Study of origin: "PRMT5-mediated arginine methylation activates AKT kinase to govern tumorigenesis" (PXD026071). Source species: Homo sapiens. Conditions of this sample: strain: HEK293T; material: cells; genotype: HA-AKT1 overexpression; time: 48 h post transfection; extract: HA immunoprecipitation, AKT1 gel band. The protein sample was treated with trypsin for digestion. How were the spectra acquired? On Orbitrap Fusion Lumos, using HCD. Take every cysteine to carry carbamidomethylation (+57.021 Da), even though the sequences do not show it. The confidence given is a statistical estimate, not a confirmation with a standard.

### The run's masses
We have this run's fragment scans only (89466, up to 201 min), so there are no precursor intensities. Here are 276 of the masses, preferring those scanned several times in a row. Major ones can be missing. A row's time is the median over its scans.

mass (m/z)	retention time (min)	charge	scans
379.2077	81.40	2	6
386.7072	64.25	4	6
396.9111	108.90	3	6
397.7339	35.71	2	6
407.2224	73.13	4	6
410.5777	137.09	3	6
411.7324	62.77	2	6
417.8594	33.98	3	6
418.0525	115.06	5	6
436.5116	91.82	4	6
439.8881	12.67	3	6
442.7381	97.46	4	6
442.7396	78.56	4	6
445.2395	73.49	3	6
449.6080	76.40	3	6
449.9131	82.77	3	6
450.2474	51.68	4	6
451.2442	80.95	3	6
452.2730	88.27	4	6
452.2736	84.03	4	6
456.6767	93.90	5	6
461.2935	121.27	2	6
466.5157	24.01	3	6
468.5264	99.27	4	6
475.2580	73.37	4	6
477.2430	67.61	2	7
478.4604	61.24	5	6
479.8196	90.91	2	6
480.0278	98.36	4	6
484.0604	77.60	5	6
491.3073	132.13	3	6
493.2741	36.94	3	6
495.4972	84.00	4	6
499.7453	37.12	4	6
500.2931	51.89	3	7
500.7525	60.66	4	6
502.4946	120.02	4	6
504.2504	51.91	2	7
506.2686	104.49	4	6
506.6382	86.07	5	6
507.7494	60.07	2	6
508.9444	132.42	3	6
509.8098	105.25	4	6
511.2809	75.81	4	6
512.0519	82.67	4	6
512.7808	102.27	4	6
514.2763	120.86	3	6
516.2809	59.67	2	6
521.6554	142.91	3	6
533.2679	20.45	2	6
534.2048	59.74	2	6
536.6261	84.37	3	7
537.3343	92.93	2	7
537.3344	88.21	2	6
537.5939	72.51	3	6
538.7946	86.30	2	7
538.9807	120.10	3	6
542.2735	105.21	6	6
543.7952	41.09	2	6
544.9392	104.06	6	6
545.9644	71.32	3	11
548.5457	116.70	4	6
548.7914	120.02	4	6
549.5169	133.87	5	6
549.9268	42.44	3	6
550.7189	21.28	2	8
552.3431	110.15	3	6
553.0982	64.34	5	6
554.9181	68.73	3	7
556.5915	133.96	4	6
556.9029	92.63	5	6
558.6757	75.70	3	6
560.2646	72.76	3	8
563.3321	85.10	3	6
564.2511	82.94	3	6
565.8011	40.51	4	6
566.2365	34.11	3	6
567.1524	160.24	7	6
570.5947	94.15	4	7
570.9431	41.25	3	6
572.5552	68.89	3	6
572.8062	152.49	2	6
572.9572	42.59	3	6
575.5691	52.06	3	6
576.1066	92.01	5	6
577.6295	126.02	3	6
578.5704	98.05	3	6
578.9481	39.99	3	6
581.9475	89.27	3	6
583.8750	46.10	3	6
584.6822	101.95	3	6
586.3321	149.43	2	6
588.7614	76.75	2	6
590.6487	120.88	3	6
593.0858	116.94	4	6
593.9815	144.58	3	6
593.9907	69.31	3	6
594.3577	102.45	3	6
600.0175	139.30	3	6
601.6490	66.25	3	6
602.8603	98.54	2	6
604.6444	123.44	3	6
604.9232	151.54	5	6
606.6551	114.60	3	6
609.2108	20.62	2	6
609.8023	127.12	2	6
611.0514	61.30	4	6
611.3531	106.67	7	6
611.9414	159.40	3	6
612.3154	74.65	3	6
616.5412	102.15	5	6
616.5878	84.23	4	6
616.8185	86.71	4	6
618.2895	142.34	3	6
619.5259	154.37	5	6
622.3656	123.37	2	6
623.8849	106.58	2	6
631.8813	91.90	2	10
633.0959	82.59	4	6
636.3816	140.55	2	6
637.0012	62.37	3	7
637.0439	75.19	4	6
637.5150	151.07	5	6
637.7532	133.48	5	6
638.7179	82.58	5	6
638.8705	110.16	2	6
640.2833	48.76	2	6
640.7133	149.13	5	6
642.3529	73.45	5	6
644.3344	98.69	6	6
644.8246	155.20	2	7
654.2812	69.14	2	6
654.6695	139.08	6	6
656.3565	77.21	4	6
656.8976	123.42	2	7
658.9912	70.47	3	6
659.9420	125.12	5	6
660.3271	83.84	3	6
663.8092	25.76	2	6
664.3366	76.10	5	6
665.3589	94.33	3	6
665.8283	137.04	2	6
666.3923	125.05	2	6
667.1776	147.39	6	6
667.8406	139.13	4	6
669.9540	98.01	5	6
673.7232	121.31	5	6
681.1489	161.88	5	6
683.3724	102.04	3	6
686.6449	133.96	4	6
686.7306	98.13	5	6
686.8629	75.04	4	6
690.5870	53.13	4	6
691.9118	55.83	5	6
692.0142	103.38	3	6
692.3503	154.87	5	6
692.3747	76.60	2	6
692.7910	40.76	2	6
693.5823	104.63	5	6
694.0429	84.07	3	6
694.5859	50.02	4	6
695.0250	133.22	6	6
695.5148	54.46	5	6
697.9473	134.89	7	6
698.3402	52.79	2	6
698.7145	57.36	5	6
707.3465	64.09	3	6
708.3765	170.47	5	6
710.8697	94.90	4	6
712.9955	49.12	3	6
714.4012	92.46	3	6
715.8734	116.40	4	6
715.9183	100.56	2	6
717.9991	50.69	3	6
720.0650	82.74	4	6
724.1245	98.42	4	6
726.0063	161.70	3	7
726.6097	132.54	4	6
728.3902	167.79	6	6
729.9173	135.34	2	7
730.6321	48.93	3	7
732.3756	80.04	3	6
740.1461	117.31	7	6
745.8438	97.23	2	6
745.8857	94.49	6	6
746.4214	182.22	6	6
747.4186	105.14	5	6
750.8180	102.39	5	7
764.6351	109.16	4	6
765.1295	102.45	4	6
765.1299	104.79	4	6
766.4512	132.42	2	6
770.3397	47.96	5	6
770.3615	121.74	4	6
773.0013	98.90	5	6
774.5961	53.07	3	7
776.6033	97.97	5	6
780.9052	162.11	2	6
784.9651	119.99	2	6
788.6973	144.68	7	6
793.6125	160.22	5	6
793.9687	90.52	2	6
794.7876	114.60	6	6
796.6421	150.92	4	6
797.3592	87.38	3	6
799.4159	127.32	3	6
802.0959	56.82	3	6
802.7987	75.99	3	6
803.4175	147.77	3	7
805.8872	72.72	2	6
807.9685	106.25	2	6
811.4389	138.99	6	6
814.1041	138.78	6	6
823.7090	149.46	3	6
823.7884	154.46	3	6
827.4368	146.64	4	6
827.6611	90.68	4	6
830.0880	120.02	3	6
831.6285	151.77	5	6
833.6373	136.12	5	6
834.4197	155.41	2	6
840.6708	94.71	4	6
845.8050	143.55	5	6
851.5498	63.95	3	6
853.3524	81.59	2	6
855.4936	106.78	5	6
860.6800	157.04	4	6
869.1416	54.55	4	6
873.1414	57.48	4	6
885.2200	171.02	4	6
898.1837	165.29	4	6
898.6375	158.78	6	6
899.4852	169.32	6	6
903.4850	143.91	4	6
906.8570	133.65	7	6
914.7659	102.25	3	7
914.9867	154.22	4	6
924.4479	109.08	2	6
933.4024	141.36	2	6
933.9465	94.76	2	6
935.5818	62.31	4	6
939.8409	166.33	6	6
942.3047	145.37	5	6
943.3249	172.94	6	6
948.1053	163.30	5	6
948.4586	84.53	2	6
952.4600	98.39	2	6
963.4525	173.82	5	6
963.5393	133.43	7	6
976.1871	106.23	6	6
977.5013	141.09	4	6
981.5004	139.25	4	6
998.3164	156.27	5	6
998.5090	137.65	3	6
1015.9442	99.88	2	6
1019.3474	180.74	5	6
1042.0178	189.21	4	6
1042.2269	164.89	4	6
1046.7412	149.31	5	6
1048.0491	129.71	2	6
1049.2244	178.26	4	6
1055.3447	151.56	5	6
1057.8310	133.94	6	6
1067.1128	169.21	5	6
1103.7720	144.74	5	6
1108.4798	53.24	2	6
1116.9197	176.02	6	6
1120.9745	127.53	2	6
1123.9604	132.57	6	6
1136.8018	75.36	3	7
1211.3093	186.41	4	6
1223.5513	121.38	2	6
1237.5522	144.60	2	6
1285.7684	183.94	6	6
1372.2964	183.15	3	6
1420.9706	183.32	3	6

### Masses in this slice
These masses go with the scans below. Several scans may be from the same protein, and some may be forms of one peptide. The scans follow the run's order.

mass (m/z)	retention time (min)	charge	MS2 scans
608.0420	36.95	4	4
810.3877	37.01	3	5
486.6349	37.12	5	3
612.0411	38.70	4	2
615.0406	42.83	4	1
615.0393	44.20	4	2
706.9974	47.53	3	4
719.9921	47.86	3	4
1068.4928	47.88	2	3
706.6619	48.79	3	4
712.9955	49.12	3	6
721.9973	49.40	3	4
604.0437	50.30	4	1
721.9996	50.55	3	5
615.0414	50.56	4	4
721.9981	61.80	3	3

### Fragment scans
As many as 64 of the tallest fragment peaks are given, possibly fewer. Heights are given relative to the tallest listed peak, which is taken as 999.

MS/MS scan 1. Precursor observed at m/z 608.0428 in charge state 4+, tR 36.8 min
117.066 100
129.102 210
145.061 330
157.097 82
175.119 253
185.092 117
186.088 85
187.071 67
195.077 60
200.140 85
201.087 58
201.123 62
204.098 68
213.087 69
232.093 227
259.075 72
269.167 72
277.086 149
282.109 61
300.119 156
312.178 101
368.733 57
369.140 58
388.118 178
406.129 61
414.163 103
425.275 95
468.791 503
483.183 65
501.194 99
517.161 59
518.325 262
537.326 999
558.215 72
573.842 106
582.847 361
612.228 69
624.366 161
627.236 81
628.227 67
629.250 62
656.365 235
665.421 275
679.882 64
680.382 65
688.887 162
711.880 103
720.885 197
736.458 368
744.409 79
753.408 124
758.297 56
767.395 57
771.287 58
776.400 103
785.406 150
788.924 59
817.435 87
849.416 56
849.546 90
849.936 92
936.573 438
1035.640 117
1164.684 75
Assignment: SGSPSDNSGAEEM[Oxidation]EVSLAKPKHR
Match confidence: 99%
Interpreted peaks:
y1 175.119
y2 312.178
y4 537.326
y4++ 269.167
y5 665.421
y6 736.458
y6++ 368.733
y7 849.546
y7++ 425.275
y8 936.573
y8++ 468.791
y9 1035.640
y9++ 518.325
y10 1164.684
y10++ 582.847
y11++ 656.365
y12++ 720.885
y13++ 785.406
b2 145.061
b3 232.093
y10-H2O++ 573.842
y11-CH4SO++ 624.366
y12-CH4SO++ 688.887
y12-H2O++ 711.880
y13-CH4SO++ 753.408
y13-H2O++ 776.400
b7-H2O 627.236
b7-NH3 628.227
b9-H2O 771.287
a2 117.066
a3 204.098
internal-SP-CO 157.097
internal-SP 185.092
internal-AK 200.140
internal-AE 201.087
internal-SL 201.123
internal-EM[Oxidation]-H2O 259.075
internal-EM[Oxidation] 277.086
internal-PSD-H2O 282.109
internal-PSD 300.119
internal-EEM[Oxidation]-H2O 388.118
internal-EEM[Oxidation] 406.129
internal-PSDN 414.163
internal-PSDNS 501.194
internal-PSDNSG 558.215

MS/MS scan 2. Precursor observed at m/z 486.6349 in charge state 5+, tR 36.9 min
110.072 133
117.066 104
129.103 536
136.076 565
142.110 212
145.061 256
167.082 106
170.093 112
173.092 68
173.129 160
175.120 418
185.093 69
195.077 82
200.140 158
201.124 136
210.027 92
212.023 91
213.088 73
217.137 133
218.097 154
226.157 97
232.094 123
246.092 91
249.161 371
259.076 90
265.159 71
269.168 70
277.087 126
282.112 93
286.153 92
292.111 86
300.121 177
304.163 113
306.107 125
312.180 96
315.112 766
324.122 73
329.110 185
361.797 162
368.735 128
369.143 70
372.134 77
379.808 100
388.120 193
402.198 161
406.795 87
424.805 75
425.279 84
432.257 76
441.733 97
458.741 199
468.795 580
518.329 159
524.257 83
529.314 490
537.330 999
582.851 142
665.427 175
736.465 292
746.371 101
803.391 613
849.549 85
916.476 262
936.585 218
Same neutral mass as scan 1, in a different charge state and at about the same time. Shared peaks include that scan's y6, y6++, y7, y7++, y8, y8++, y9++ and y10++.
Assignment: SGSPSDNSGAEEM[Oxidation]EVSLAKPKHR
Match confidence: 99%
Interpreted peaks:
y1 175.120
y2 312.180
y4 537.330
y4++ 269.168
y5 665.427
y6 736.465
y6++ 368.735
y7 849.549
y7++ 425.279
y8 936.585
y8++ 468.795
y9++ 518.329
y10++ 582.851
b2 145.061
b3 232.094
a2 117.066
internal-PSD-H2O 282.112
internal-PSD 300.121
immonium H 110.072

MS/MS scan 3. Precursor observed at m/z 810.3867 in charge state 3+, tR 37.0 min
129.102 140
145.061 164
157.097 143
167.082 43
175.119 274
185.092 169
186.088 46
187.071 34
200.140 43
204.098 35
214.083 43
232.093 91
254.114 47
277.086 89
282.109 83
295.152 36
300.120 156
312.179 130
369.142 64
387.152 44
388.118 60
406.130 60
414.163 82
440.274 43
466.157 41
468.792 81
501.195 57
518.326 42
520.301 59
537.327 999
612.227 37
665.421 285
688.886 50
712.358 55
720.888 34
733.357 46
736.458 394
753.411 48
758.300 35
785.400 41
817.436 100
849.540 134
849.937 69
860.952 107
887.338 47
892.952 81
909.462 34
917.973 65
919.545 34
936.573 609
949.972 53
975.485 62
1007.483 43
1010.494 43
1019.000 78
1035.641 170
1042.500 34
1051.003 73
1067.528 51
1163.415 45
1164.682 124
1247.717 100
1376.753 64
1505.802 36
The same neutral mass as scan 2, at another charge and at about the same time. Shared peaks include scan 2's y2, y4, y5, y6, y7, y8, y8++ and y9++.
Assignment: SGSPSDNSGAEEM[Oxidation]EVSLAKPKHR
Match confidence: 99%
Interpreted peaks:
y1 175.119
y2 312.179
y3 440.274
y4 537.327
y5 665.421
y6 736.458
y7 849.540
y8 936.573
y8++ 468.792
y9 1035.641
y9++ 518.326
y10 1164.682
y12++ 720.888
y13++ 785.400
y16++ 892.952
y17++ 949.972
y18++ 1007.483
y19++ 1051.003
y20+++ 733.357
b2 145.061
b3 232.093
y2-NH3 295.152
y4-NH3 520.301
y8-NH3 919.545
y11-CH4SO 1247.717
y12-CH4SO++ 688.886
y13-CH4SO 1505.802
y13-CH4SO++ 753.411
y16-CH4SO++ 860.952
y17-CH4SO++ 917.973
y18-CH4SO++ 975.485
y19-CH4SO++ 1019.000
y19-NH3++ 1042.500
b3-H2O 214.083
a3 204.098
internal-SP-CO 157.097
internal-SP-H2O 167.082
internal-SP 185.092
internal-AK 200.140
internal-EM[Oxidation] 277.086
internal-PSD-H2O 282.109
internal-PSD 300.120
internal-SPSD 387.152
internal-EEM[Oxidation]-H2O 388.118
internal-EEM[Oxidation] 406.130
internal-PSDN 414.163
internal-PSDNS 501.195

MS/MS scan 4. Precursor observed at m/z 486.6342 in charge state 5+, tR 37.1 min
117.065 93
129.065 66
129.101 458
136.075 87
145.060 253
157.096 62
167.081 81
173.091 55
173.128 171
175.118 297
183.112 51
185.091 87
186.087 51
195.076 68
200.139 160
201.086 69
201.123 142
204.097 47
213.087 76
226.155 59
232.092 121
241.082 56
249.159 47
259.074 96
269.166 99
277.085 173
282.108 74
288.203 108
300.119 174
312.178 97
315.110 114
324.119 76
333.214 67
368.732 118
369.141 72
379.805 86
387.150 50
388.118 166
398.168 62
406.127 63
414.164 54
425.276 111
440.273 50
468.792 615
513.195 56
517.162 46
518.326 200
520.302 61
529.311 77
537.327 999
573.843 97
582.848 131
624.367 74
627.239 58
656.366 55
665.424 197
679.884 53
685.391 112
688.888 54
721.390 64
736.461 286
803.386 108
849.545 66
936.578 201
Same precursor as scan 2 and at about the same time. Recurring here: scan 2's y6, y6++, y7, y7++, y8, y8++, y9++ and y10++.
Assignment: SGSPSDNSGAEEM[Oxidation]EVSLAKPKHR
Match confidence: 99%
Interpreted peaks:
y1 175.118
y2 312.178
y3 440.273
y4 537.327
y4++ 269.166
y5 665.424
y5++ 333.214
y6 736.461
y6++ 368.732
y7 849.545
y7++ 425.276
y8 936.578
y8++ 468.792
y9++ 518.326
y10++ 582.848
y11++ 656.366
b2 145.060
b3 232.092
y4-NH3 520.302
y10-H2O++ 573.843
y11-CH4SO++ 624.367
b5-H2O 398.168
b6-H2O 513.195
b7-H2O 627.239
a2 117.065
a3 204.097
internal-GA 129.065
internal-SP-CO 157.096
internal-SP-H2O 167.081
internal-AE-CO 173.091
internal-SL-CO 173.128
internal-SL-H2O 183.112
internal-SP 185.091
internal-AK 200.139
internal-AE 201.086
internal-SL 201.123
internal-KP 226.155
internal-EM[Oxidation]-H2O 259.074
internal-EM[Oxidation] 277.085
internal-PSD-H2O 282.108
internal-PSD 300.119
internal-SPSD 387.150
internal-EEM[Oxidation]-H2O 388.118
internal-EEM[Oxidation] 406.127
internal-PSDN 414.164

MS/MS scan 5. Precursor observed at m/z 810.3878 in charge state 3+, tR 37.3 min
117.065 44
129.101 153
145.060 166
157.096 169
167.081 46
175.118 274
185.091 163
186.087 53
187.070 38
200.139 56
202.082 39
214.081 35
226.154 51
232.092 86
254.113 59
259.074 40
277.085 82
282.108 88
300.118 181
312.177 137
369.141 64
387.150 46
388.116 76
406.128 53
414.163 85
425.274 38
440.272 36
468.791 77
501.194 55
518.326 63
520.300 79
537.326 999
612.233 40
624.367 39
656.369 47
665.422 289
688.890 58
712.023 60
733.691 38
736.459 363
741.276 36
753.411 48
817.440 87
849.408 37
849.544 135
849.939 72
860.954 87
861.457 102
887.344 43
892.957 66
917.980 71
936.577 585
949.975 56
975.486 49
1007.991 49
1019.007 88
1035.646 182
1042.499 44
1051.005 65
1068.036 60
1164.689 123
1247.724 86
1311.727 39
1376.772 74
Same neutral mass as scan 1, in a different charge state and at about the same time. The peaks in common include scan 1's y7, y7++, y8, y8++, y9, y9++, y10 and y11++.
Assignment: SGSPSDNSGAEEM[Oxidation]EVSLAKPKHR
Match confidence: 99%
Interpreted peaks:
y1 175.118
y2 312.177
y3 440.272
y4 537.326
y5 665.422
y6 736.459
y7 849.544
y7++ 425.274
y8 936.577
y8++ 468.791
y9 1035.646
y9++ 518.326
y10 1164.689
y11 1311.727
y11++ 656.369
y16++ 892.957
y17++ 949.975
y19++ 1051.005
b2 145.060
b3 232.092
y4-NH3 520.300
y11-CH4SO 1247.724
y11-CH4SO++ 624.367
y12-CH4SO 1376.772
y16-CH4SO++ 860.954
y17-CH4SO++ 917.980
y19-CH4SO++ 1019.007
y19-NH3++ 1042.499
b3-H2O 214.081
a2 117.065
internal-SP-CO 157.096
internal-SP-H2O 167.081
internal-SP 185.091
internal-AK 200.139
internal-NS 202.082
internal-KP 226.154
internal-EM[Oxidation]-H2O 259.074
internal-EM[Oxidation] 277.085
internal-PSD-H2O 282.108
internal-PSD 300.118
internal-SPSD 387.150
internal-EEM[Oxidation]-H2O 388.116
internal-EEM[Oxidation] 406.128
internal-PSDN 414.163
internal-PSDNS 501.194
y16-CH4SO++ 13C 861.457

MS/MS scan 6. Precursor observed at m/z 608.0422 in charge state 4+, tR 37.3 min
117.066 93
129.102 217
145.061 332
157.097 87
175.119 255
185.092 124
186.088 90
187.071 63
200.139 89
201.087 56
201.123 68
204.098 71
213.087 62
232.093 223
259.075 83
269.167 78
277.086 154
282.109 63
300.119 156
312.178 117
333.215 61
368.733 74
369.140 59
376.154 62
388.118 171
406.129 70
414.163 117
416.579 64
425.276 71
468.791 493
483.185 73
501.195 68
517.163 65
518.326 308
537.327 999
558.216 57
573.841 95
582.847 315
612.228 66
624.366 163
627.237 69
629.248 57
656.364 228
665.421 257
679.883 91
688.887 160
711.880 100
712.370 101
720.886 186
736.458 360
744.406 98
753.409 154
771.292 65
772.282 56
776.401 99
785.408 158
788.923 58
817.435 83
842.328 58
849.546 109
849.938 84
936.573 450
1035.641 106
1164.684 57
Same neutral mass as scan 3, at another charge and at about the same time. Recurring here: that scan's y7, y8, y8++, y9, y9++, y10, y12++ and y13++.
Assignment: SGSPSDNSGAEEM[Oxidation]EVSLAKPKHR
Match confidence: 99%
Interpreted peaks:
y1 175.119
y2 312.178
y4 537.327
y4++ 269.167
y5 665.421
y5++ 333.215
y6 736.458
y6++ 368.733
y7 849.546
y7++ 425.276
y8 936.573
y8++ 468.791
y9 1035.641
y9++ 518.326
y10 1164.684
y10++ 582.847
y11++ 656.364
y12++ 720.886
y13++ 785.408
b2 145.061
b3 232.093
y10-H2O++ 573.841
y11-CH4SO++ 624.366
y12-CH4SO++ 688.887
y12-H2O++ 711.880
y12-NH3++ 712.370
y13-CH4SO++ 753.409
y13-H2O++ 776.401
b7-H2O 627.237
b9-H2O 771.292
b9-NH3 772.282
b10-H2O 842.328
a2 117.066
a3 204.098
internal-SP-CO 157.097
internal-SP 185.092
internal-AK 200.139
internal-AE 201.087
internal-SL 201.123
internal-EM[Oxidation]-H2O 259.075
internal-EM[Oxidation] 277.086
internal-PSD-H2O 282.109
internal-PSD 300.119
internal-M[Oxidation]EV 376.154
internal-EEM[Oxidation]-H2O 388.118
internal-EEM[Oxidation] 406.129
internal-PSDN 414.163
internal-PSDNS 501.195
internal-PSDNSG 558.216

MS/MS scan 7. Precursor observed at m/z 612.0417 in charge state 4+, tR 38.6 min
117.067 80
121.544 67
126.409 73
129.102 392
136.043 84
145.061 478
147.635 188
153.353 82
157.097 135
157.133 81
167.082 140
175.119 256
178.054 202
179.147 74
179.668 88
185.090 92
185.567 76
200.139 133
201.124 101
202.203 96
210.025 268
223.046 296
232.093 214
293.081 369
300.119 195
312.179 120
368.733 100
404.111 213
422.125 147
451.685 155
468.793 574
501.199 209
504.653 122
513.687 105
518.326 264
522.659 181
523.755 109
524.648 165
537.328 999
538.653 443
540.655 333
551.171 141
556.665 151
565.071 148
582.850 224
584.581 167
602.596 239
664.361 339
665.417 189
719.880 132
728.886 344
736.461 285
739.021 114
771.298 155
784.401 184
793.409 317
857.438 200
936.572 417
Compared with scan 1, the neutral mass is about 16.00 Da heavier. Shared peaks include scan 1's y4, y5, y6, y6++, y8, y8++, y9++ and y10++. Shifted by that mass, divided by the ion's charge: that scan's y11++ to 664.361, y12++ to 728.886, y13++ to 793.409.
Assignment: SGSPSDNSGAEEM[Dioxidation]EVSLAKPKHR
Match confidence: 90%
Interpreted peaks:
y1 175.119
y2 312.179
y4 537.328
y5 665.417
y6 736.461
y6++ 368.733
y8 936.572
y8++ 468.793
y9++ 518.326
y10++ 582.850
y11++ 664.361
y12++ 728.886
y13++ 793.409
y15++ 857.438
b2 145.061
b3 232.093
y12-H2O++ 719.880
y13-H2O++ 784.401
b9-H2O 771.298
a2 117.067
internal-AK 200.139
internal-SL 201.124
internal-EM[Dioxidation] 293.081
internal-PSD 300.119
internal-EEM[Dioxidation]-H2O 404.111
internal-EEM[Dioxidation] 422.125
internal-PSDNS 501.199
internal-EEM[Dioxidation]E 551.171

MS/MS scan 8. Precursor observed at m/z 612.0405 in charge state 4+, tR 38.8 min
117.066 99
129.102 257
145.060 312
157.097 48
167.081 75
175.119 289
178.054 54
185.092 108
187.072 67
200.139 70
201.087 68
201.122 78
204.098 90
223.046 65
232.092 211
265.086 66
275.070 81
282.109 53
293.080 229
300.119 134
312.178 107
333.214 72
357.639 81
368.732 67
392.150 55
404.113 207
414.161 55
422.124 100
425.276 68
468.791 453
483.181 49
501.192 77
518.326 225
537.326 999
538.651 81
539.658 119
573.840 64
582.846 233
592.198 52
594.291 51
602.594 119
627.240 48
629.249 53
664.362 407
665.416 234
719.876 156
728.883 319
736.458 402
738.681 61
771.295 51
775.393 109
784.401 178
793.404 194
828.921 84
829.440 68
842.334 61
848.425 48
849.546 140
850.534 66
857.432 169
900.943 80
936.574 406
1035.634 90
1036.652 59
The same precursor as scan 7 and at about the same time. The peaks in common include scan 7's y8, y8++, y9++, y10++, y11++, y12++, y13++ and y15++.
Assignment: SGSPSDNSGAEEM[Dioxidation]EVSLAKPKHR
Match confidence: 90%
Interpreted peaks:
y1 175.119
y2 312.178
y4 537.326
y5 665.416
y5++ 333.214
y6 736.458
y6++ 368.732
y7 849.546
y7++ 425.276
y8 936.574
y8++ 468.791
y9 1035.634
y9++ 518.326
y10++ 582.846
y11++ 664.362
y12++ 728.883
y13++ 793.404
y14++ 828.921
y15++ 857.432
y16++ 900.943
y20+++ 738.681
b2 145.060
b3 232.092
y10-H2O++ 573.840
y12-H2O++ 719.876
y13-H2O++ 784.401
y15-H2O++ 848.425
b7-H2O 627.240
b9-H2O 771.295
b10-H2O 842.334
a2 117.066
a3 204.098
internal-SP-CO 157.097
internal-SP-H2O 167.081
internal-SP 185.092
internal-AK 200.139
internal-AE 201.087
internal-SL 201.122
internal-EM[Dioxidation]-CO 265.086
internal-EM[Dioxidation]-H2O 275.070
internal-PSD-H2O 282.109
internal-EM[Dioxidation] 293.080
internal-PSD 300.119
internal-M[Dioxidation]EV 392.150
internal-EEM[Dioxidation]-H2O 404.113
internal-PSDN 414.161
internal-EEM[Dioxidation] 422.124
internal-PSDNS 501.192

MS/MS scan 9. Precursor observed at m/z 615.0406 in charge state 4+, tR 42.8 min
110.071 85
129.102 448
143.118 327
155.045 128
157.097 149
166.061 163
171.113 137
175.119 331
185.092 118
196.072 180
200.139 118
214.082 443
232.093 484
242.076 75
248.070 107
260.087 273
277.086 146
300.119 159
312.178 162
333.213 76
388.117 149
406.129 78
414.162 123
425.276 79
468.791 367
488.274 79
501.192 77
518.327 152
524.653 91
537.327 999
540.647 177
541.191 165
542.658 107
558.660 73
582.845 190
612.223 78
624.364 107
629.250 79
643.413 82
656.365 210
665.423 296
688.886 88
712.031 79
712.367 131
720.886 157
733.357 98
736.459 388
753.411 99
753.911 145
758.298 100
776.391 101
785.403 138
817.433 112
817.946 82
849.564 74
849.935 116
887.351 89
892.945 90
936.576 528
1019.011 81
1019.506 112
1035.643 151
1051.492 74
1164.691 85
Against scan 1, this peptide measures about 27.99 Da heavier. The peaks in common include scan 1's y8++, y9, y9++, y10, y10++, y11++, y12++ and y13++. Moved by the same mass: that scan's b3 to 260.087.
Assignment: [Formyl]-SGSPSDNSGAEEM[Oxidation]EVSLAKPKHR
Match confidence: 85%
Also possible: none of these (15%)
Interpreted peaks:
y1 175.119
y2 312.178
y4 537.327
y5 665.423
y5++ 333.213
y6 736.459
y7++ 425.276
y8 936.576
y8++ 468.791
y9 1035.643
y9++ 518.327
y10 1164.691
y10++ 582.845
y11++ 656.365
y12++ 720.886
y13++ 785.403
y16++ 892.945
y20+++ 733.357
b3 260.087
y11-CH4SO++ 624.364
y12-CH4SO++ 688.886
y12-NH3++ 712.367
y13-CH4SO++ 753.411
y13-H2O++ 776.391
b2-H2O 155.045
b3-H2O 242.076
b6-H2O 541.191
a3 232.093
internal-SP-CO 157.097
internal-SP 185.092
internal-AK 200.139
internal-EM[Oxidation] 277.086
internal-PSD 300.119
internal-EEM[Oxidation]-H2O 388.117
internal-EEM[Oxidation] 406.129
internal-PSDN 414.162
internal-PSDNS 501.192
immonium H 110.071
y13-CH4SO++ 13C 753.911

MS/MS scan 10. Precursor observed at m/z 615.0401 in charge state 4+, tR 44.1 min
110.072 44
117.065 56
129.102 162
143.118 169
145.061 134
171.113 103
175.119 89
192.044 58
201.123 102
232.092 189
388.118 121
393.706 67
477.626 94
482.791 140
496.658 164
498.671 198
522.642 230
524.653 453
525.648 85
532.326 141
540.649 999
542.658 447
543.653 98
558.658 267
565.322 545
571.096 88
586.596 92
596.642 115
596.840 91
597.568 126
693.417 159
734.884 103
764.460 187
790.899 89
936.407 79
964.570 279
Assignment: SGSPSDNSGAEEM[Oxidation]EVSLAKPK[Formyl]HR
Match confidence: 35%
Also possible: none of these (65%)
Interpreted peaks:
y1 175.119
y4 565.322
y5 693.417
y6 764.460
y8 964.570
y8++ 482.791
y9++ 532.326
y10++ 596.840
y12++ 734.884
b2 145.061
b3 232.092
y13-NH3++ 790.899
a2 117.065
immonium H 110.072

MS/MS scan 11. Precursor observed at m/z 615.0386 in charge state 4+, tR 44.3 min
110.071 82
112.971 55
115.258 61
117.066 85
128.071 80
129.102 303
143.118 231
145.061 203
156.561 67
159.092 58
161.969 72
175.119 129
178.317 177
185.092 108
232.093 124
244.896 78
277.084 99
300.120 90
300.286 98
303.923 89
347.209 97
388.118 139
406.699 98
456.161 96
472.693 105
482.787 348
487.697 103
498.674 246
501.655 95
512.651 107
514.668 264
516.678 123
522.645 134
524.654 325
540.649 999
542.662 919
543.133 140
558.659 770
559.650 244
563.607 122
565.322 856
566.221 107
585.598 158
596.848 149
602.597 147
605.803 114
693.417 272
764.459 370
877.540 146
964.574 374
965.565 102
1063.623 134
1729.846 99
Assignment: SGSPSDNSGAEEM[Oxidation]EVSLAKPK[Formyl]HR
Match confidence: 35%
Also possible: none of these (65%)
Interpreted peaks:
y1 175.119
y4 565.322
y5 693.417
y5++ 347.209
y6 764.459
y7 877.540
y8 964.574
y8++ 482.787
y9 1063.623
y10++ 596.848
b2 145.061
b3 232.093
a2 117.066
internal-PSD 300.120
immonium H 110.071

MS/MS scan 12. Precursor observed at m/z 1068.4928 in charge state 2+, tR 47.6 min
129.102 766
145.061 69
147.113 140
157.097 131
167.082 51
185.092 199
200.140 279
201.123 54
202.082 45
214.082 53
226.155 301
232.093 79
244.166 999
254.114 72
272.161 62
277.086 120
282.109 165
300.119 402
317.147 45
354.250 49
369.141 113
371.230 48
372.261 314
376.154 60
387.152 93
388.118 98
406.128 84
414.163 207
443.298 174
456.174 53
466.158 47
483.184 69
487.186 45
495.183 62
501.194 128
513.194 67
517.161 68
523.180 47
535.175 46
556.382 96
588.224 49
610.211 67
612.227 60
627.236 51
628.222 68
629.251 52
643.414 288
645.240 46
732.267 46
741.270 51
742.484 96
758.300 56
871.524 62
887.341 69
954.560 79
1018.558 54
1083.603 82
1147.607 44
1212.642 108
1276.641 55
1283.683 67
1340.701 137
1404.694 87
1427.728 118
Against scan 4, the neutral mass is about 293.16 Da lighter. Recurring here: that scan's b2 and b3. Shifted by that mass: that scan's y3 to 147.113 (y1 here), y4 to 244.166 (y2 here), y5 to 372.261 (y3 here), y6 to 443.298 (y4 here), y7 to 556.382 (y5 here).
Assignment: SGSPSDNSGAEEM[Oxidation]EVSLAKPK
Match confidence: 99%
Interpreted peaks:
y1 147.113
y2 244.166
y3 372.261
y4 443.298
y5 556.382
y6 643.414
y7 742.484
y8 871.524
y9 1018.558
y10 1147.607
y11 1276.641
y13 1404.694
b2 145.061
b3 232.093
y1-H2O 129.102
y2-H2O 226.155
y3-H2O 354.250
y9-CH4SO 954.560
y10-CH4SO 1083.603
y11-CH4SO 1212.642
y12-CH4SO 1283.683
y13-CH4SO 1340.701
b3-H2O 214.082
b6-H2O 513.194
b7-H2O 627.236
b7-NH3 628.222
internal-SLA 272.161
internal-PSD-H2O 282.109
internal-PSD 300.119
internal-VSLA 371.230
internal-M[Oxidation]EV 376.154
internal-SPSD 387.152
internal-EEM[Oxidation]-H2O 388.118
internal-EEM[Oxidation] 406.128
internal-PSDN 414.163
internal-PSDNS 501.194
internal-EEM[Oxidation]E 535.175

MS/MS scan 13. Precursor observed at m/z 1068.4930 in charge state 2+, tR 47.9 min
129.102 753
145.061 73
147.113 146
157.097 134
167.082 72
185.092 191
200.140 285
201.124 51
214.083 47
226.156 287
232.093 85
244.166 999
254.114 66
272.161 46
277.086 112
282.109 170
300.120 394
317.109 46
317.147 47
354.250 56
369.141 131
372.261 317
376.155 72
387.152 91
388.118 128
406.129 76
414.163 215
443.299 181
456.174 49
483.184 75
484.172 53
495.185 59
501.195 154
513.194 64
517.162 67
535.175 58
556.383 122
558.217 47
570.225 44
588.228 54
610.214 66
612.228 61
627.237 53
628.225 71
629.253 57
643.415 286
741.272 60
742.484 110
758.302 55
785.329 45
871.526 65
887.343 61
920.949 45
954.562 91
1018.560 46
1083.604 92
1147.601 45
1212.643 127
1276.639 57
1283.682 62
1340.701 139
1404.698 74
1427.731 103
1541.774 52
The same precursor as scan 12 and at about the same time. Recurring here: scan 12's y5, y6, y7, y8, y9, y10, y11 and y13.
Assignment: SGSPSDNSGAEEM[Oxidation]EVSLAKPK
Match confidence: 99%
Interpreted peaks:
y1 147.113
y2 244.166
y3 372.261
y4 443.299
y5 556.383
y6 643.415
y7 742.484
y8 871.526
y9 1018.560
y10 1147.601
y11 1276.639
y13 1404.698
b2 145.061
b3 232.093
y1-H2O 129.102
y2-H2O 226.156
y3-H2O 354.250
y9-CH4SO 954.562
y10-CH4SO 1083.604
y11-CH4SO 1212.643
y12-CH4SO 1283.682
y13-CH4SO 1340.701
y14-CH4SO 1427.731
y15-CH4SO 1541.774
b3-H2O 214.083
b6-H2O 513.194
b7-H2O 627.237
b7-NH3 628.225
internal-SLA 272.161
internal-PSD-H2O 282.109
internal-PSD 300.120
internal-SDN 317.109
internal-M[Oxidation]EV 376.155
internal-SPSD 387.152
internal-EEM[Oxidation]-H2O 388.118
internal-EEM[Oxidation] 406.129
internal-PSDN 414.163
internal-PSDNS 501.195
internal-EEM[Oxidation]E 535.175
internal-PSDNSG 558.217

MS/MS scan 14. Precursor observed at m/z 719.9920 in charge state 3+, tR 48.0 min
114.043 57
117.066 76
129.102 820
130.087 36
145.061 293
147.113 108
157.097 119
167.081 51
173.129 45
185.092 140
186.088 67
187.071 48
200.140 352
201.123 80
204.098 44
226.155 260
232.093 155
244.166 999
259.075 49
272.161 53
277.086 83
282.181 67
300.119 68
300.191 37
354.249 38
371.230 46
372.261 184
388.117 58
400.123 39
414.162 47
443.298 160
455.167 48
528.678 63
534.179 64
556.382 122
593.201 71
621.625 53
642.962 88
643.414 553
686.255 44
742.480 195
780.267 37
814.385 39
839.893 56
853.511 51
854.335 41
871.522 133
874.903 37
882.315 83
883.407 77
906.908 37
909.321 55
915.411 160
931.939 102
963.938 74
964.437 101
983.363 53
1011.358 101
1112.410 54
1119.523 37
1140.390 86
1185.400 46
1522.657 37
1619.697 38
Against scan 13, this peptide measures about 21.98 Da heavier. The peaks in common include scan 13's y1, y2, y3, y4, y5, y6, y7 and y8.
Assignment: SGSPSDNSGAEEM[Oxidation]EVSLAKPK with a sodium ion in place of a proton (+21.982 Da) (unlocalised)
Match confidence: 90%
Interpreted peaks:
y1 147.113
y2 244.166
y3 372.261
y4 443.298
y5 556.382
y6 643.414
y7 742.480
y8 871.522
y15++ 814.385
y17++ 915.411
y18++ 963.938
y18+++ 642.962
b2 145.061
b3 232.093
b11 1011.358
y1-H2O 129.102
y1-NH3 130.087
y2-H2O 226.155
y3-H2O 354.249
y8-H2O 853.511
y17-NH3++ 906.908
y18-CH4SO++ 931.939
a2 117.066
a3 204.098
a11 983.363
internal-SP-CO 157.097
internal-SP-H2O 167.081
internal-SL-CO 173.129
internal-SP 185.092
internal-AK 200.140
internal-SL 201.123
internal-EM[Oxidation]-H2O 259.075
internal-SLA 272.161
internal-EM[Oxidation] 277.086
internal-VSL-H2O 282.181
internal-PSD 300.119
internal-VSL 300.191
internal-VSLA 371.230
internal-PSDN 414.162
y18++ 13C 964.437

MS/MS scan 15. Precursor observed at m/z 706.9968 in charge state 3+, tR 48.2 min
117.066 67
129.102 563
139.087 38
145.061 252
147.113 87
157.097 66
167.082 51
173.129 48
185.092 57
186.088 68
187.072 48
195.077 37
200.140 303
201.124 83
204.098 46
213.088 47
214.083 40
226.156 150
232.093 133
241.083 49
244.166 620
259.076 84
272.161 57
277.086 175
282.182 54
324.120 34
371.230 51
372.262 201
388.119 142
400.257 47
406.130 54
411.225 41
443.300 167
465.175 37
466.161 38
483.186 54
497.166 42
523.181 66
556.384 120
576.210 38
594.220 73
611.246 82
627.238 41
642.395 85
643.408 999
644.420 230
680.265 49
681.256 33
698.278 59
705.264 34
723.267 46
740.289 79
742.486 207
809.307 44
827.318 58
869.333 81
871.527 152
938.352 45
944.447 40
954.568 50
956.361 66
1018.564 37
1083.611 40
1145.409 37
Assignment: SGSPSDN[Ammonia-loss]SGAEEM[Oxidation]EVSLAKPK
Match confidence: 30%
Also possible: none of these (70%)
Interpreted peaks:
y1 147.113
y2 244.166
y3 372.262
y4 443.300
y5 556.384
y7 742.486
y8 871.527
y9 1018.564
y18++ 944.447
b2 145.061
b3 232.093
y1-H2O 129.102
y2-H2O 226.156
y9-CH4SO 954.568
y10-CH4SO 1083.611
b3-H2O 214.083
a2 117.066
a3 204.098
internal-SP-CO 157.097
internal-SP-H2O 167.082
internal-SL-CO 173.129
internal-SP 185.092
internal-AK 200.140
internal-SL 201.124
internal-EM[Oxidation]-H2O 259.076
internal-SLA 272.161
internal-EM[Oxidation] 277.086
internal-VSLA 371.230
internal-EEM[Oxidation]-H2O 388.119
internal-SLAK 400.257
internal-EEM[Oxidation] 406.130

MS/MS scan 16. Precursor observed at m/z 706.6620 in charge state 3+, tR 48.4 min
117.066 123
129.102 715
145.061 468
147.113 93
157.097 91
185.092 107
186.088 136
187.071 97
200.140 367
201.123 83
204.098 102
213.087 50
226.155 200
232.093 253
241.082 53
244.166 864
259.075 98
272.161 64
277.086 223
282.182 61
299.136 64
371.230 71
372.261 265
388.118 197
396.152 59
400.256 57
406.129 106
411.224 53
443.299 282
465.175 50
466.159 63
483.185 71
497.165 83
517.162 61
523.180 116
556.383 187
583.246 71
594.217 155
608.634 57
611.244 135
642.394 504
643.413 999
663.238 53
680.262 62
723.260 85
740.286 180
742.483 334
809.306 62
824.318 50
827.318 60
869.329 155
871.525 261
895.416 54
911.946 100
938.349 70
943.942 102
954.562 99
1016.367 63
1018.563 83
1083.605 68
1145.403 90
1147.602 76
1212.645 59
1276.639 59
Relative to scan 12, this peptide measures about 18.01 Da lighter. The peaks in common include scan 12's y4, y5, y6, y7, y8, y9, y10 and y11.
Assignment: SGSPSD[Dehydrated]NSGAEEM[Oxidation]EVSLAKPK
Match confidence: 60%
Also possible: SGSPS[Dehydrated]DNSGAEEM[Oxidation]EVSLAKPK (15%); SGSPSDNS[Dehydrated]GAEEM[Oxidation]EVSLAKPK (15%)
Interpreted peaks (top candidate):
y1 147.113
y2 244.166
y3 372.261
y4 443.299
y5 556.383
y6 643.413
y7 742.483
y8 871.525
y9 1018.563
y10 1147.602
y11 1276.639
y17++ 895.416
y18++ 943.942
b2 145.061
b3 232.093
y1-H2O 129.102
y2-H2O 226.155
y9-CH4SO 954.562
y10-CH4SO 1083.605
y11-CH4SO 1212.645
y18-CH4SO++ 911.946
b10-H2O 824.318
a2 117.066
a3 204.098
internal-SP-CO 157.097
internal-SP 185.092
internal-AK 200.140
internal-SL 201.123
internal-EM[Oxidation]-H2O 259.075
internal-SLA 272.161
internal-EM[Oxidation] 277.086
internal-VSLA 371.230
internal-EEM[Oxidation]-H2O 388.118
internal-PSD[Dehydrated]N 396.152
internal-SLAK 400.256
internal-EEM[Oxidation] 406.129
internal-PSD[Dehydrated]NS 483.185

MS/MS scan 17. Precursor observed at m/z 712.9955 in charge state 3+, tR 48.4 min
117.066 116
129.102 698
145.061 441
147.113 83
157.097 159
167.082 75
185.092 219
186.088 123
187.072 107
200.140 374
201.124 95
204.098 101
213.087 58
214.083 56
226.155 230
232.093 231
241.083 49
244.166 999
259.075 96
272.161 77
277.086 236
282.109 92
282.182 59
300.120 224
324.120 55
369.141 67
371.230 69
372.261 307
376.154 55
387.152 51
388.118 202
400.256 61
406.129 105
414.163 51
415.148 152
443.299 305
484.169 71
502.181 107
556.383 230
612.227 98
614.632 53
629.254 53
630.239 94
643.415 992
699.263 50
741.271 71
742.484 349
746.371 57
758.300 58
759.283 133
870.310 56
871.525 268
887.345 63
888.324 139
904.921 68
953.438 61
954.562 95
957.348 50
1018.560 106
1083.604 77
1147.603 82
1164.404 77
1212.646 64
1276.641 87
Against scan 13, this peptide measures about 0.99 Da heavier. The peaks in common include that scan's y4, y5, y6, y7, y8, y9, y10 and y11.
Assignment: SGSPSDN[Deamidated]SGAEEM[Oxidation]EVSLAKPK
Match confidence: 95%
Interpreted peaks:
y1 147.113
y2 244.166
y3 372.261
y4 443.299
y5 556.383
y6 643.415
y7 742.484
y8 871.525
y9 1018.560
y10 1147.603
y11 1276.641
y14++ 746.371
y17++ 904.921
y18++ 953.438
b2 145.061
b3 232.093
y1-H2O 129.102
y2-H2O 226.155
y9-CH4SO 954.562
y10-CH4SO 1083.604
y11-CH4SO 1212.646
b3-H2O 214.083
a2 117.066
a3 204.098
internal-SP-CO 157.097
internal-SP-H2O 167.082
internal-SP 185.092
internal-AK 200.140
internal-SL 201.124
internal-EM[Oxidation]-H2O 259.075
internal-SLA 272.161
internal-EM[Oxidation] 277.086
internal-PSD-H2O 282.109
internal-PSD 300.120
internal-VSLA 371.230
internal-M[Oxidation]EV 376.154
internal-SPSD 387.152
internal-EEM[Oxidation]-H2O 388.118
internal-SLAK 400.256
internal-EEM[Oxidation] 406.129
internal-PSDN[Deamidated] 415.148
internal-PSDN[Deamidated]S 502.181

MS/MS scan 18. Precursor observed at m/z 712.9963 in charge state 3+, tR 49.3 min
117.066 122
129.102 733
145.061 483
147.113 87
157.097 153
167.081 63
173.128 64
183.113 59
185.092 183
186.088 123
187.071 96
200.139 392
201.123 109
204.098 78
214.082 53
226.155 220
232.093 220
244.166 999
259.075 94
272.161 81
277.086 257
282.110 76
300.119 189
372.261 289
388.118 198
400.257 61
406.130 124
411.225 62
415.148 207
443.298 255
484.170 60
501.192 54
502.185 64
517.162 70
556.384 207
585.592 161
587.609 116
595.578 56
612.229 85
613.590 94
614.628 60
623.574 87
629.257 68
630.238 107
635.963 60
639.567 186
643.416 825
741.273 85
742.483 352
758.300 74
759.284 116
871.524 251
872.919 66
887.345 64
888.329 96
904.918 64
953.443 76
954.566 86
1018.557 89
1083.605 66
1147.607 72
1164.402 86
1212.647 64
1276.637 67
Same precursor as scan 17. Shared peaks include that scan's y6, y7, y8, y9, y10, y11, y17++ and y18++.
Assignment: SGSPSDN[Deamidated]SGAEEM[Oxidation]EVSLAKPK
Match confidence: 90%
Interpreted peaks:
y1 147.113
y2 244.166
y3 372.261
y4 443.298
y5 556.384
y6 643.416
y7 742.483
y8 871.524
y9 1018.557
y10 1147.607
y11 1276.637
y17++ 904.918
y18++ 953.443
y18+++ 635.963
b2 145.061
b3 232.093
y1-H2O 129.102
y2-H2O 226.155
y9-CH4SO 954.566
y10-CH4SO 1083.605
y11-CH4SO 1212.647
y17-CH4SO++ 872.919
b3-H2O 214.082
a2 117.066
a3 204.098
internal-SP-CO 157.097
internal-SP-H2O 167.081
internal-SL-CO 173.128
internal-SL-H2O 183.113
internal-SP 185.092
internal-AK 200.139
internal-SL 201.123
internal-EM[Oxidation]-H2O 259.075
internal-SLA 272.161
internal-EM[Oxidation] 277.086
internal-PSD-H2O 282.110
internal-PSD 300.119
internal-EEM[Oxidation]-H2O 388.118
internal-SLAK 400.257
internal-EEM[Oxidation] 406.130
internal-PSDN[Deamidated] 415.148

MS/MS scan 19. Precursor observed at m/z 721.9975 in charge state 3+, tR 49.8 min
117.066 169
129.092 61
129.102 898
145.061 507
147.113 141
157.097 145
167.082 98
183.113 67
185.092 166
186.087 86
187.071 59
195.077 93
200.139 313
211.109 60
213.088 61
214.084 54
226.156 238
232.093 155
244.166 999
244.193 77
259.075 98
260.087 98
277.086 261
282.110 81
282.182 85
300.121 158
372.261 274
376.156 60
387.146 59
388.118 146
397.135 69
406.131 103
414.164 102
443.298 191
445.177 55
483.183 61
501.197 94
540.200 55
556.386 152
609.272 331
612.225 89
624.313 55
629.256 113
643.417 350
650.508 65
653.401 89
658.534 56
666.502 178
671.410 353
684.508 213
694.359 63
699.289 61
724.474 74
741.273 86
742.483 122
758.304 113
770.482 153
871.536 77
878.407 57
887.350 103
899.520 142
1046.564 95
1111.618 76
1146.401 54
Against scan 13, the neutral mass is about 28.00 Da heavier. Shared peaks include that scan's b2, b3, y1, y2, y3, y4 and y5. Moved by the same mass: scan 13's y6 to 671.410, y7 to 770.482, y8 to 899.520, y9 to 1046.564.
Assignment: SGSPSDNSGAEEM[Oxidation]EVS[Formyl]LAKPK
Match confidence: 85%
Also possible: none of these (15%)
Interpreted peaks:
y1 147.113
y2 244.166
y3 372.261
y4 443.298
y5 556.386
y6 671.410
y7 770.482
y8 899.520
y9 1046.564
b2 145.061
b3 232.093
y1-H2O 129.102
y2-H2O 226.156
y6-H2O 653.401
b3-H2O 214.084
a2 117.066
internal-PSD-H2O 282.110
internal-PSD 300.121
internal-M[Oxidation]EV 376.156
internal-EEM[Oxidation]-H2O 388.118
internal-EEM[Oxidation] 406.131
internal-PSDN 414.164
internal-PSDNS 501.197

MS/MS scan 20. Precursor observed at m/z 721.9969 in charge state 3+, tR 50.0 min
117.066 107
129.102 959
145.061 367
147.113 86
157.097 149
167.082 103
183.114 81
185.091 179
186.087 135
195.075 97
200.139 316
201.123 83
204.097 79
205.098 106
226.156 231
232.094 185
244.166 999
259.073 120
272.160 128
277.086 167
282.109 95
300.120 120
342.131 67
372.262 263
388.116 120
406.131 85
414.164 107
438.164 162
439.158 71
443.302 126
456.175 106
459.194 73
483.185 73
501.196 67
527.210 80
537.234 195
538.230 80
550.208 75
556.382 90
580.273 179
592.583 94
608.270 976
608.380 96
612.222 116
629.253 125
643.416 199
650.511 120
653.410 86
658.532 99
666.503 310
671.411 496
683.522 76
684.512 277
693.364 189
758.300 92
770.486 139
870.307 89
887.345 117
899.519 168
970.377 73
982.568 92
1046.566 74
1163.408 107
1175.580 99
Same precursor as scan 19 and at about the same time. The peaks in common include scan 19's y2, y3, y4, y5, y6, y7, y8 and y9.
Assignment: SGSPSDNSGAEEM[Oxidation]EVS[Formyl]LAKPK
Match confidence: 90%
Interpreted peaks:
y1 147.113
y2 244.166
y3 372.262
y4 443.302
y5 556.382
y6 671.411
y7 770.486
y8 899.519
y9 1046.566
y10 1175.580
b2 145.061
b3 232.094
y1-H2O 129.102
y2-H2O 226.156
y6-H2O 653.410
a2 117.066
a3 204.097
internal-PSD-H2O 282.109
internal-PSD 300.120
internal-EEM[Oxidation]-H2O 388.116
internal-EEM[Oxidation] 406.131
internal-PSDN 414.164
internal-PSDNS 501.196

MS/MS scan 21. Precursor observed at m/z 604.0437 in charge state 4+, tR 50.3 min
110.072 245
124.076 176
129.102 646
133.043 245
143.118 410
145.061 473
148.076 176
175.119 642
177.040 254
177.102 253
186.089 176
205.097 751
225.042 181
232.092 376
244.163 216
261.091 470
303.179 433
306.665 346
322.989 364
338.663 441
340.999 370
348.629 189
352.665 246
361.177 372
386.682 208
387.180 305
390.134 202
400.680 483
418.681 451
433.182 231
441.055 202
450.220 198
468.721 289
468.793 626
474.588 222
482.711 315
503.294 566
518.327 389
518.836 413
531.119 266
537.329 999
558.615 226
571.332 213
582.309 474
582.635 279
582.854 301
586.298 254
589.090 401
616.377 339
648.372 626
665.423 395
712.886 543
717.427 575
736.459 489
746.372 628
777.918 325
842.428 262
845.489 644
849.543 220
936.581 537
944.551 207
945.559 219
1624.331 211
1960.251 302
Compared with scan 4, this peptide measures about 15.99 Da lighter. Shared peaks include scan 4's y4, y5, y6, y7, y8, y8++, y9++ and y10++. Moved by the same mass, divided by the ion's charge: that scan's y11++ to 648.372.
Assignment: SGSPSDNSGAEEMEVSLAKPKHR
Match confidence: 99%
Interpreted peaks:
y1 175.119
y4 537.329
y5 665.423
y6 736.459
y7 849.543
y8 936.581
y8++ 468.793
y9++ 518.327
y10++ 582.854
y11++ 648.372
y12++ 712.886
b2 145.061
b3 232.092
y2-NH3++ 148.076
internal-EEM 390.134
immonium H 110.072

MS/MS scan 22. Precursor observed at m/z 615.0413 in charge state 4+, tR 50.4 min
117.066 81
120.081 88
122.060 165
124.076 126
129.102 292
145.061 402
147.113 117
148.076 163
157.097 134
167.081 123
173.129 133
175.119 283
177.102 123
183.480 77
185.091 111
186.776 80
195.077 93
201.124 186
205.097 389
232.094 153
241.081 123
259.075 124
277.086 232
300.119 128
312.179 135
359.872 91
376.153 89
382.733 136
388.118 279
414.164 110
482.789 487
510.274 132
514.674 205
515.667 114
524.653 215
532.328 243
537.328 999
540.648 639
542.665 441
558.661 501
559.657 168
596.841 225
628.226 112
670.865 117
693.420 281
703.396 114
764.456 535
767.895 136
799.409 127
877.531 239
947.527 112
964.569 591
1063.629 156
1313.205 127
Same precursor as scan 9, but 8 min later. A modification may sit on another residue here, which would move the fragments between the two sites. Shared peaks include scan 9's y1, y2 and y4.
Assignment: SGSPSDNSGAEEM[Oxidation]EVSLAK[Formyl]PKHR
Match confidence: 90%
Interpreted peaks:
y1 175.119
y2 312.179
y4 537.328
y5 693.420
y6 764.456
y6++ 382.733
y7 877.531
y8 964.569
y8++ 482.789
y9 1063.629
y9++ 532.328
y10++ 596.841
y13++ 799.409
b2 145.061
b3 232.094
y8-NH3 947.527
b7-NH3 628.226
a2 117.066
internal-SP-CO 157.097
internal-SP-H2O 167.081
internal-SL-CO 173.129
internal-SP 185.091
internal-SL 201.124
internal-EM[Oxidation]-H2O 259.075
internal-EM[Oxidation] 277.086
internal-PSD 300.119
internal-M[Oxidation]EV 376.153
internal-PSDN 414.164

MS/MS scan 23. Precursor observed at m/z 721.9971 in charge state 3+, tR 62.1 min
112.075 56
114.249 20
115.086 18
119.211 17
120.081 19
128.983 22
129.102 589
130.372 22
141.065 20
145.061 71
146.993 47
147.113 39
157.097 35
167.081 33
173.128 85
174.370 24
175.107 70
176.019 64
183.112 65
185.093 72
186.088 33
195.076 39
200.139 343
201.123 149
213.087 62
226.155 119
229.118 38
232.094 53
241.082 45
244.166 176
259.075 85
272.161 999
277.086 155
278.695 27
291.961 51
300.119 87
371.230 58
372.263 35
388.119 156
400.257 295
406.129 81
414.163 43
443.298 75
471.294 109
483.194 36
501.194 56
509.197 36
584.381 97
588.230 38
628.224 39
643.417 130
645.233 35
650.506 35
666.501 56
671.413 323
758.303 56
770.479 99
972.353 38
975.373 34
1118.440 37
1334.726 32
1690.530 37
Same precursor as scan 20, but 12 min later. A modification may sit on another residue here, which would move the fragments between the two sites. Recurring here: that scan's b2, b3, y1, y2, y6 and y7.
Assignment: SGSPSDNSGAEEM[Oxidation]EVSLAK[Formyl]PK
Match confidence: 90%
Interpreted peaks:
y1 147.113
y2 244.166
y3 400.257
y4 471.294
y5 584.381
y6 671.413
y7 770.479
b2 145.061
b3 232.094
y1-H2O 129.102
y2-H2O 226.155
b7-NH3 628.224
b11-NH3 972.353
internal-SLA 272.161
internal-PSD 300.119
internal-VSLA 371.230
internal-EEM[Oxidation]-H2O 388.119
internal-EEM[Oxidation] 406.129
internal-PSDN 414.163
internal-PSDNS 501.194

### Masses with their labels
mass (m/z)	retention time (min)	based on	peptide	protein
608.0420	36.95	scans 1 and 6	SGSPSDNSGAEEM[Oxidation]EVSLAKPKHR	AKT1
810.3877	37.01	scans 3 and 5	SGSPSDNSGAEEM[Oxidation]EVSLAKPKHR	AKT1
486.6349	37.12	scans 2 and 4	SGSPSDNSGAEEM[Oxidation]EVSLAKPKHR	AKT1
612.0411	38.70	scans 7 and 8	SGSPSDNSGAEEM[Dioxidation]EVSLAKPKHR	AKT1
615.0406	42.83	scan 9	[Formyl]-SGSPSDNSGAEEM[Oxidation]EVSLAKPKHR	AKT1
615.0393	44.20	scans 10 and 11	SGSPSDNSGAEEM[Oxidation]EVSLAKPK[Formyl]HR (only a guess)	AKT1, if the peptide is right
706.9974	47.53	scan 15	SGSPSDN[Ammonia-loss]SGAEEM[Oxidation]EVSLAKPK (only a guess)	AKT1, if the peptide is right
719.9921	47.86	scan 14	SGSPSDNSGAEEM[Oxidation]EVSLAKPK and a sodium ion in place of a proton (+21.982 Da), position not fixed by the fragments	AKT1
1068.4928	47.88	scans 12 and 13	SGSPSDNSGAEEM[Oxidation]EVSLAKPK	AKT1
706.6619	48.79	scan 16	SGSPSD[Dehydrated]NSGAEEM[Oxidation]EVSLAKPK (site uncertain)	AKT1
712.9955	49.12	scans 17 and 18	SGSPSDN[Deamidated]SGAEEM[Oxidation]EVSLAKPK	AKT1
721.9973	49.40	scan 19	SGSPSDNSGAEEM[Oxidation]EVS[Formyl]LAKPK	AKT1
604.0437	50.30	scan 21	SGSPSDNSGAEEMEVSLAKPKHR	AKT1
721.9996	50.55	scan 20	SGSPSDNSGAEEM[Oxidation]EVS[Formyl]LAKPK	AKT1
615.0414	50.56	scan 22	SGSPSDNSGAEEM[Oxidation]EVSLAK[Formyl]PKHR	AKT1
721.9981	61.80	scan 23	SGSPSDNSGAEEM[Oxidation]EVSLAK[Formyl]PK	AKT1

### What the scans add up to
- Scans 1, 2, 3, 4, 5, 6, 7, 8, 9, 12, 13, 14, 16, 17, 18, 19, 20, 21, 22 and 23: 2 peptides of RAC-alpha serine/threonine-protein kinase (AKT1, P31749). These scans cover residues 122-144 of its 480 residues. Scans 10, 11 and 15 may belong here too.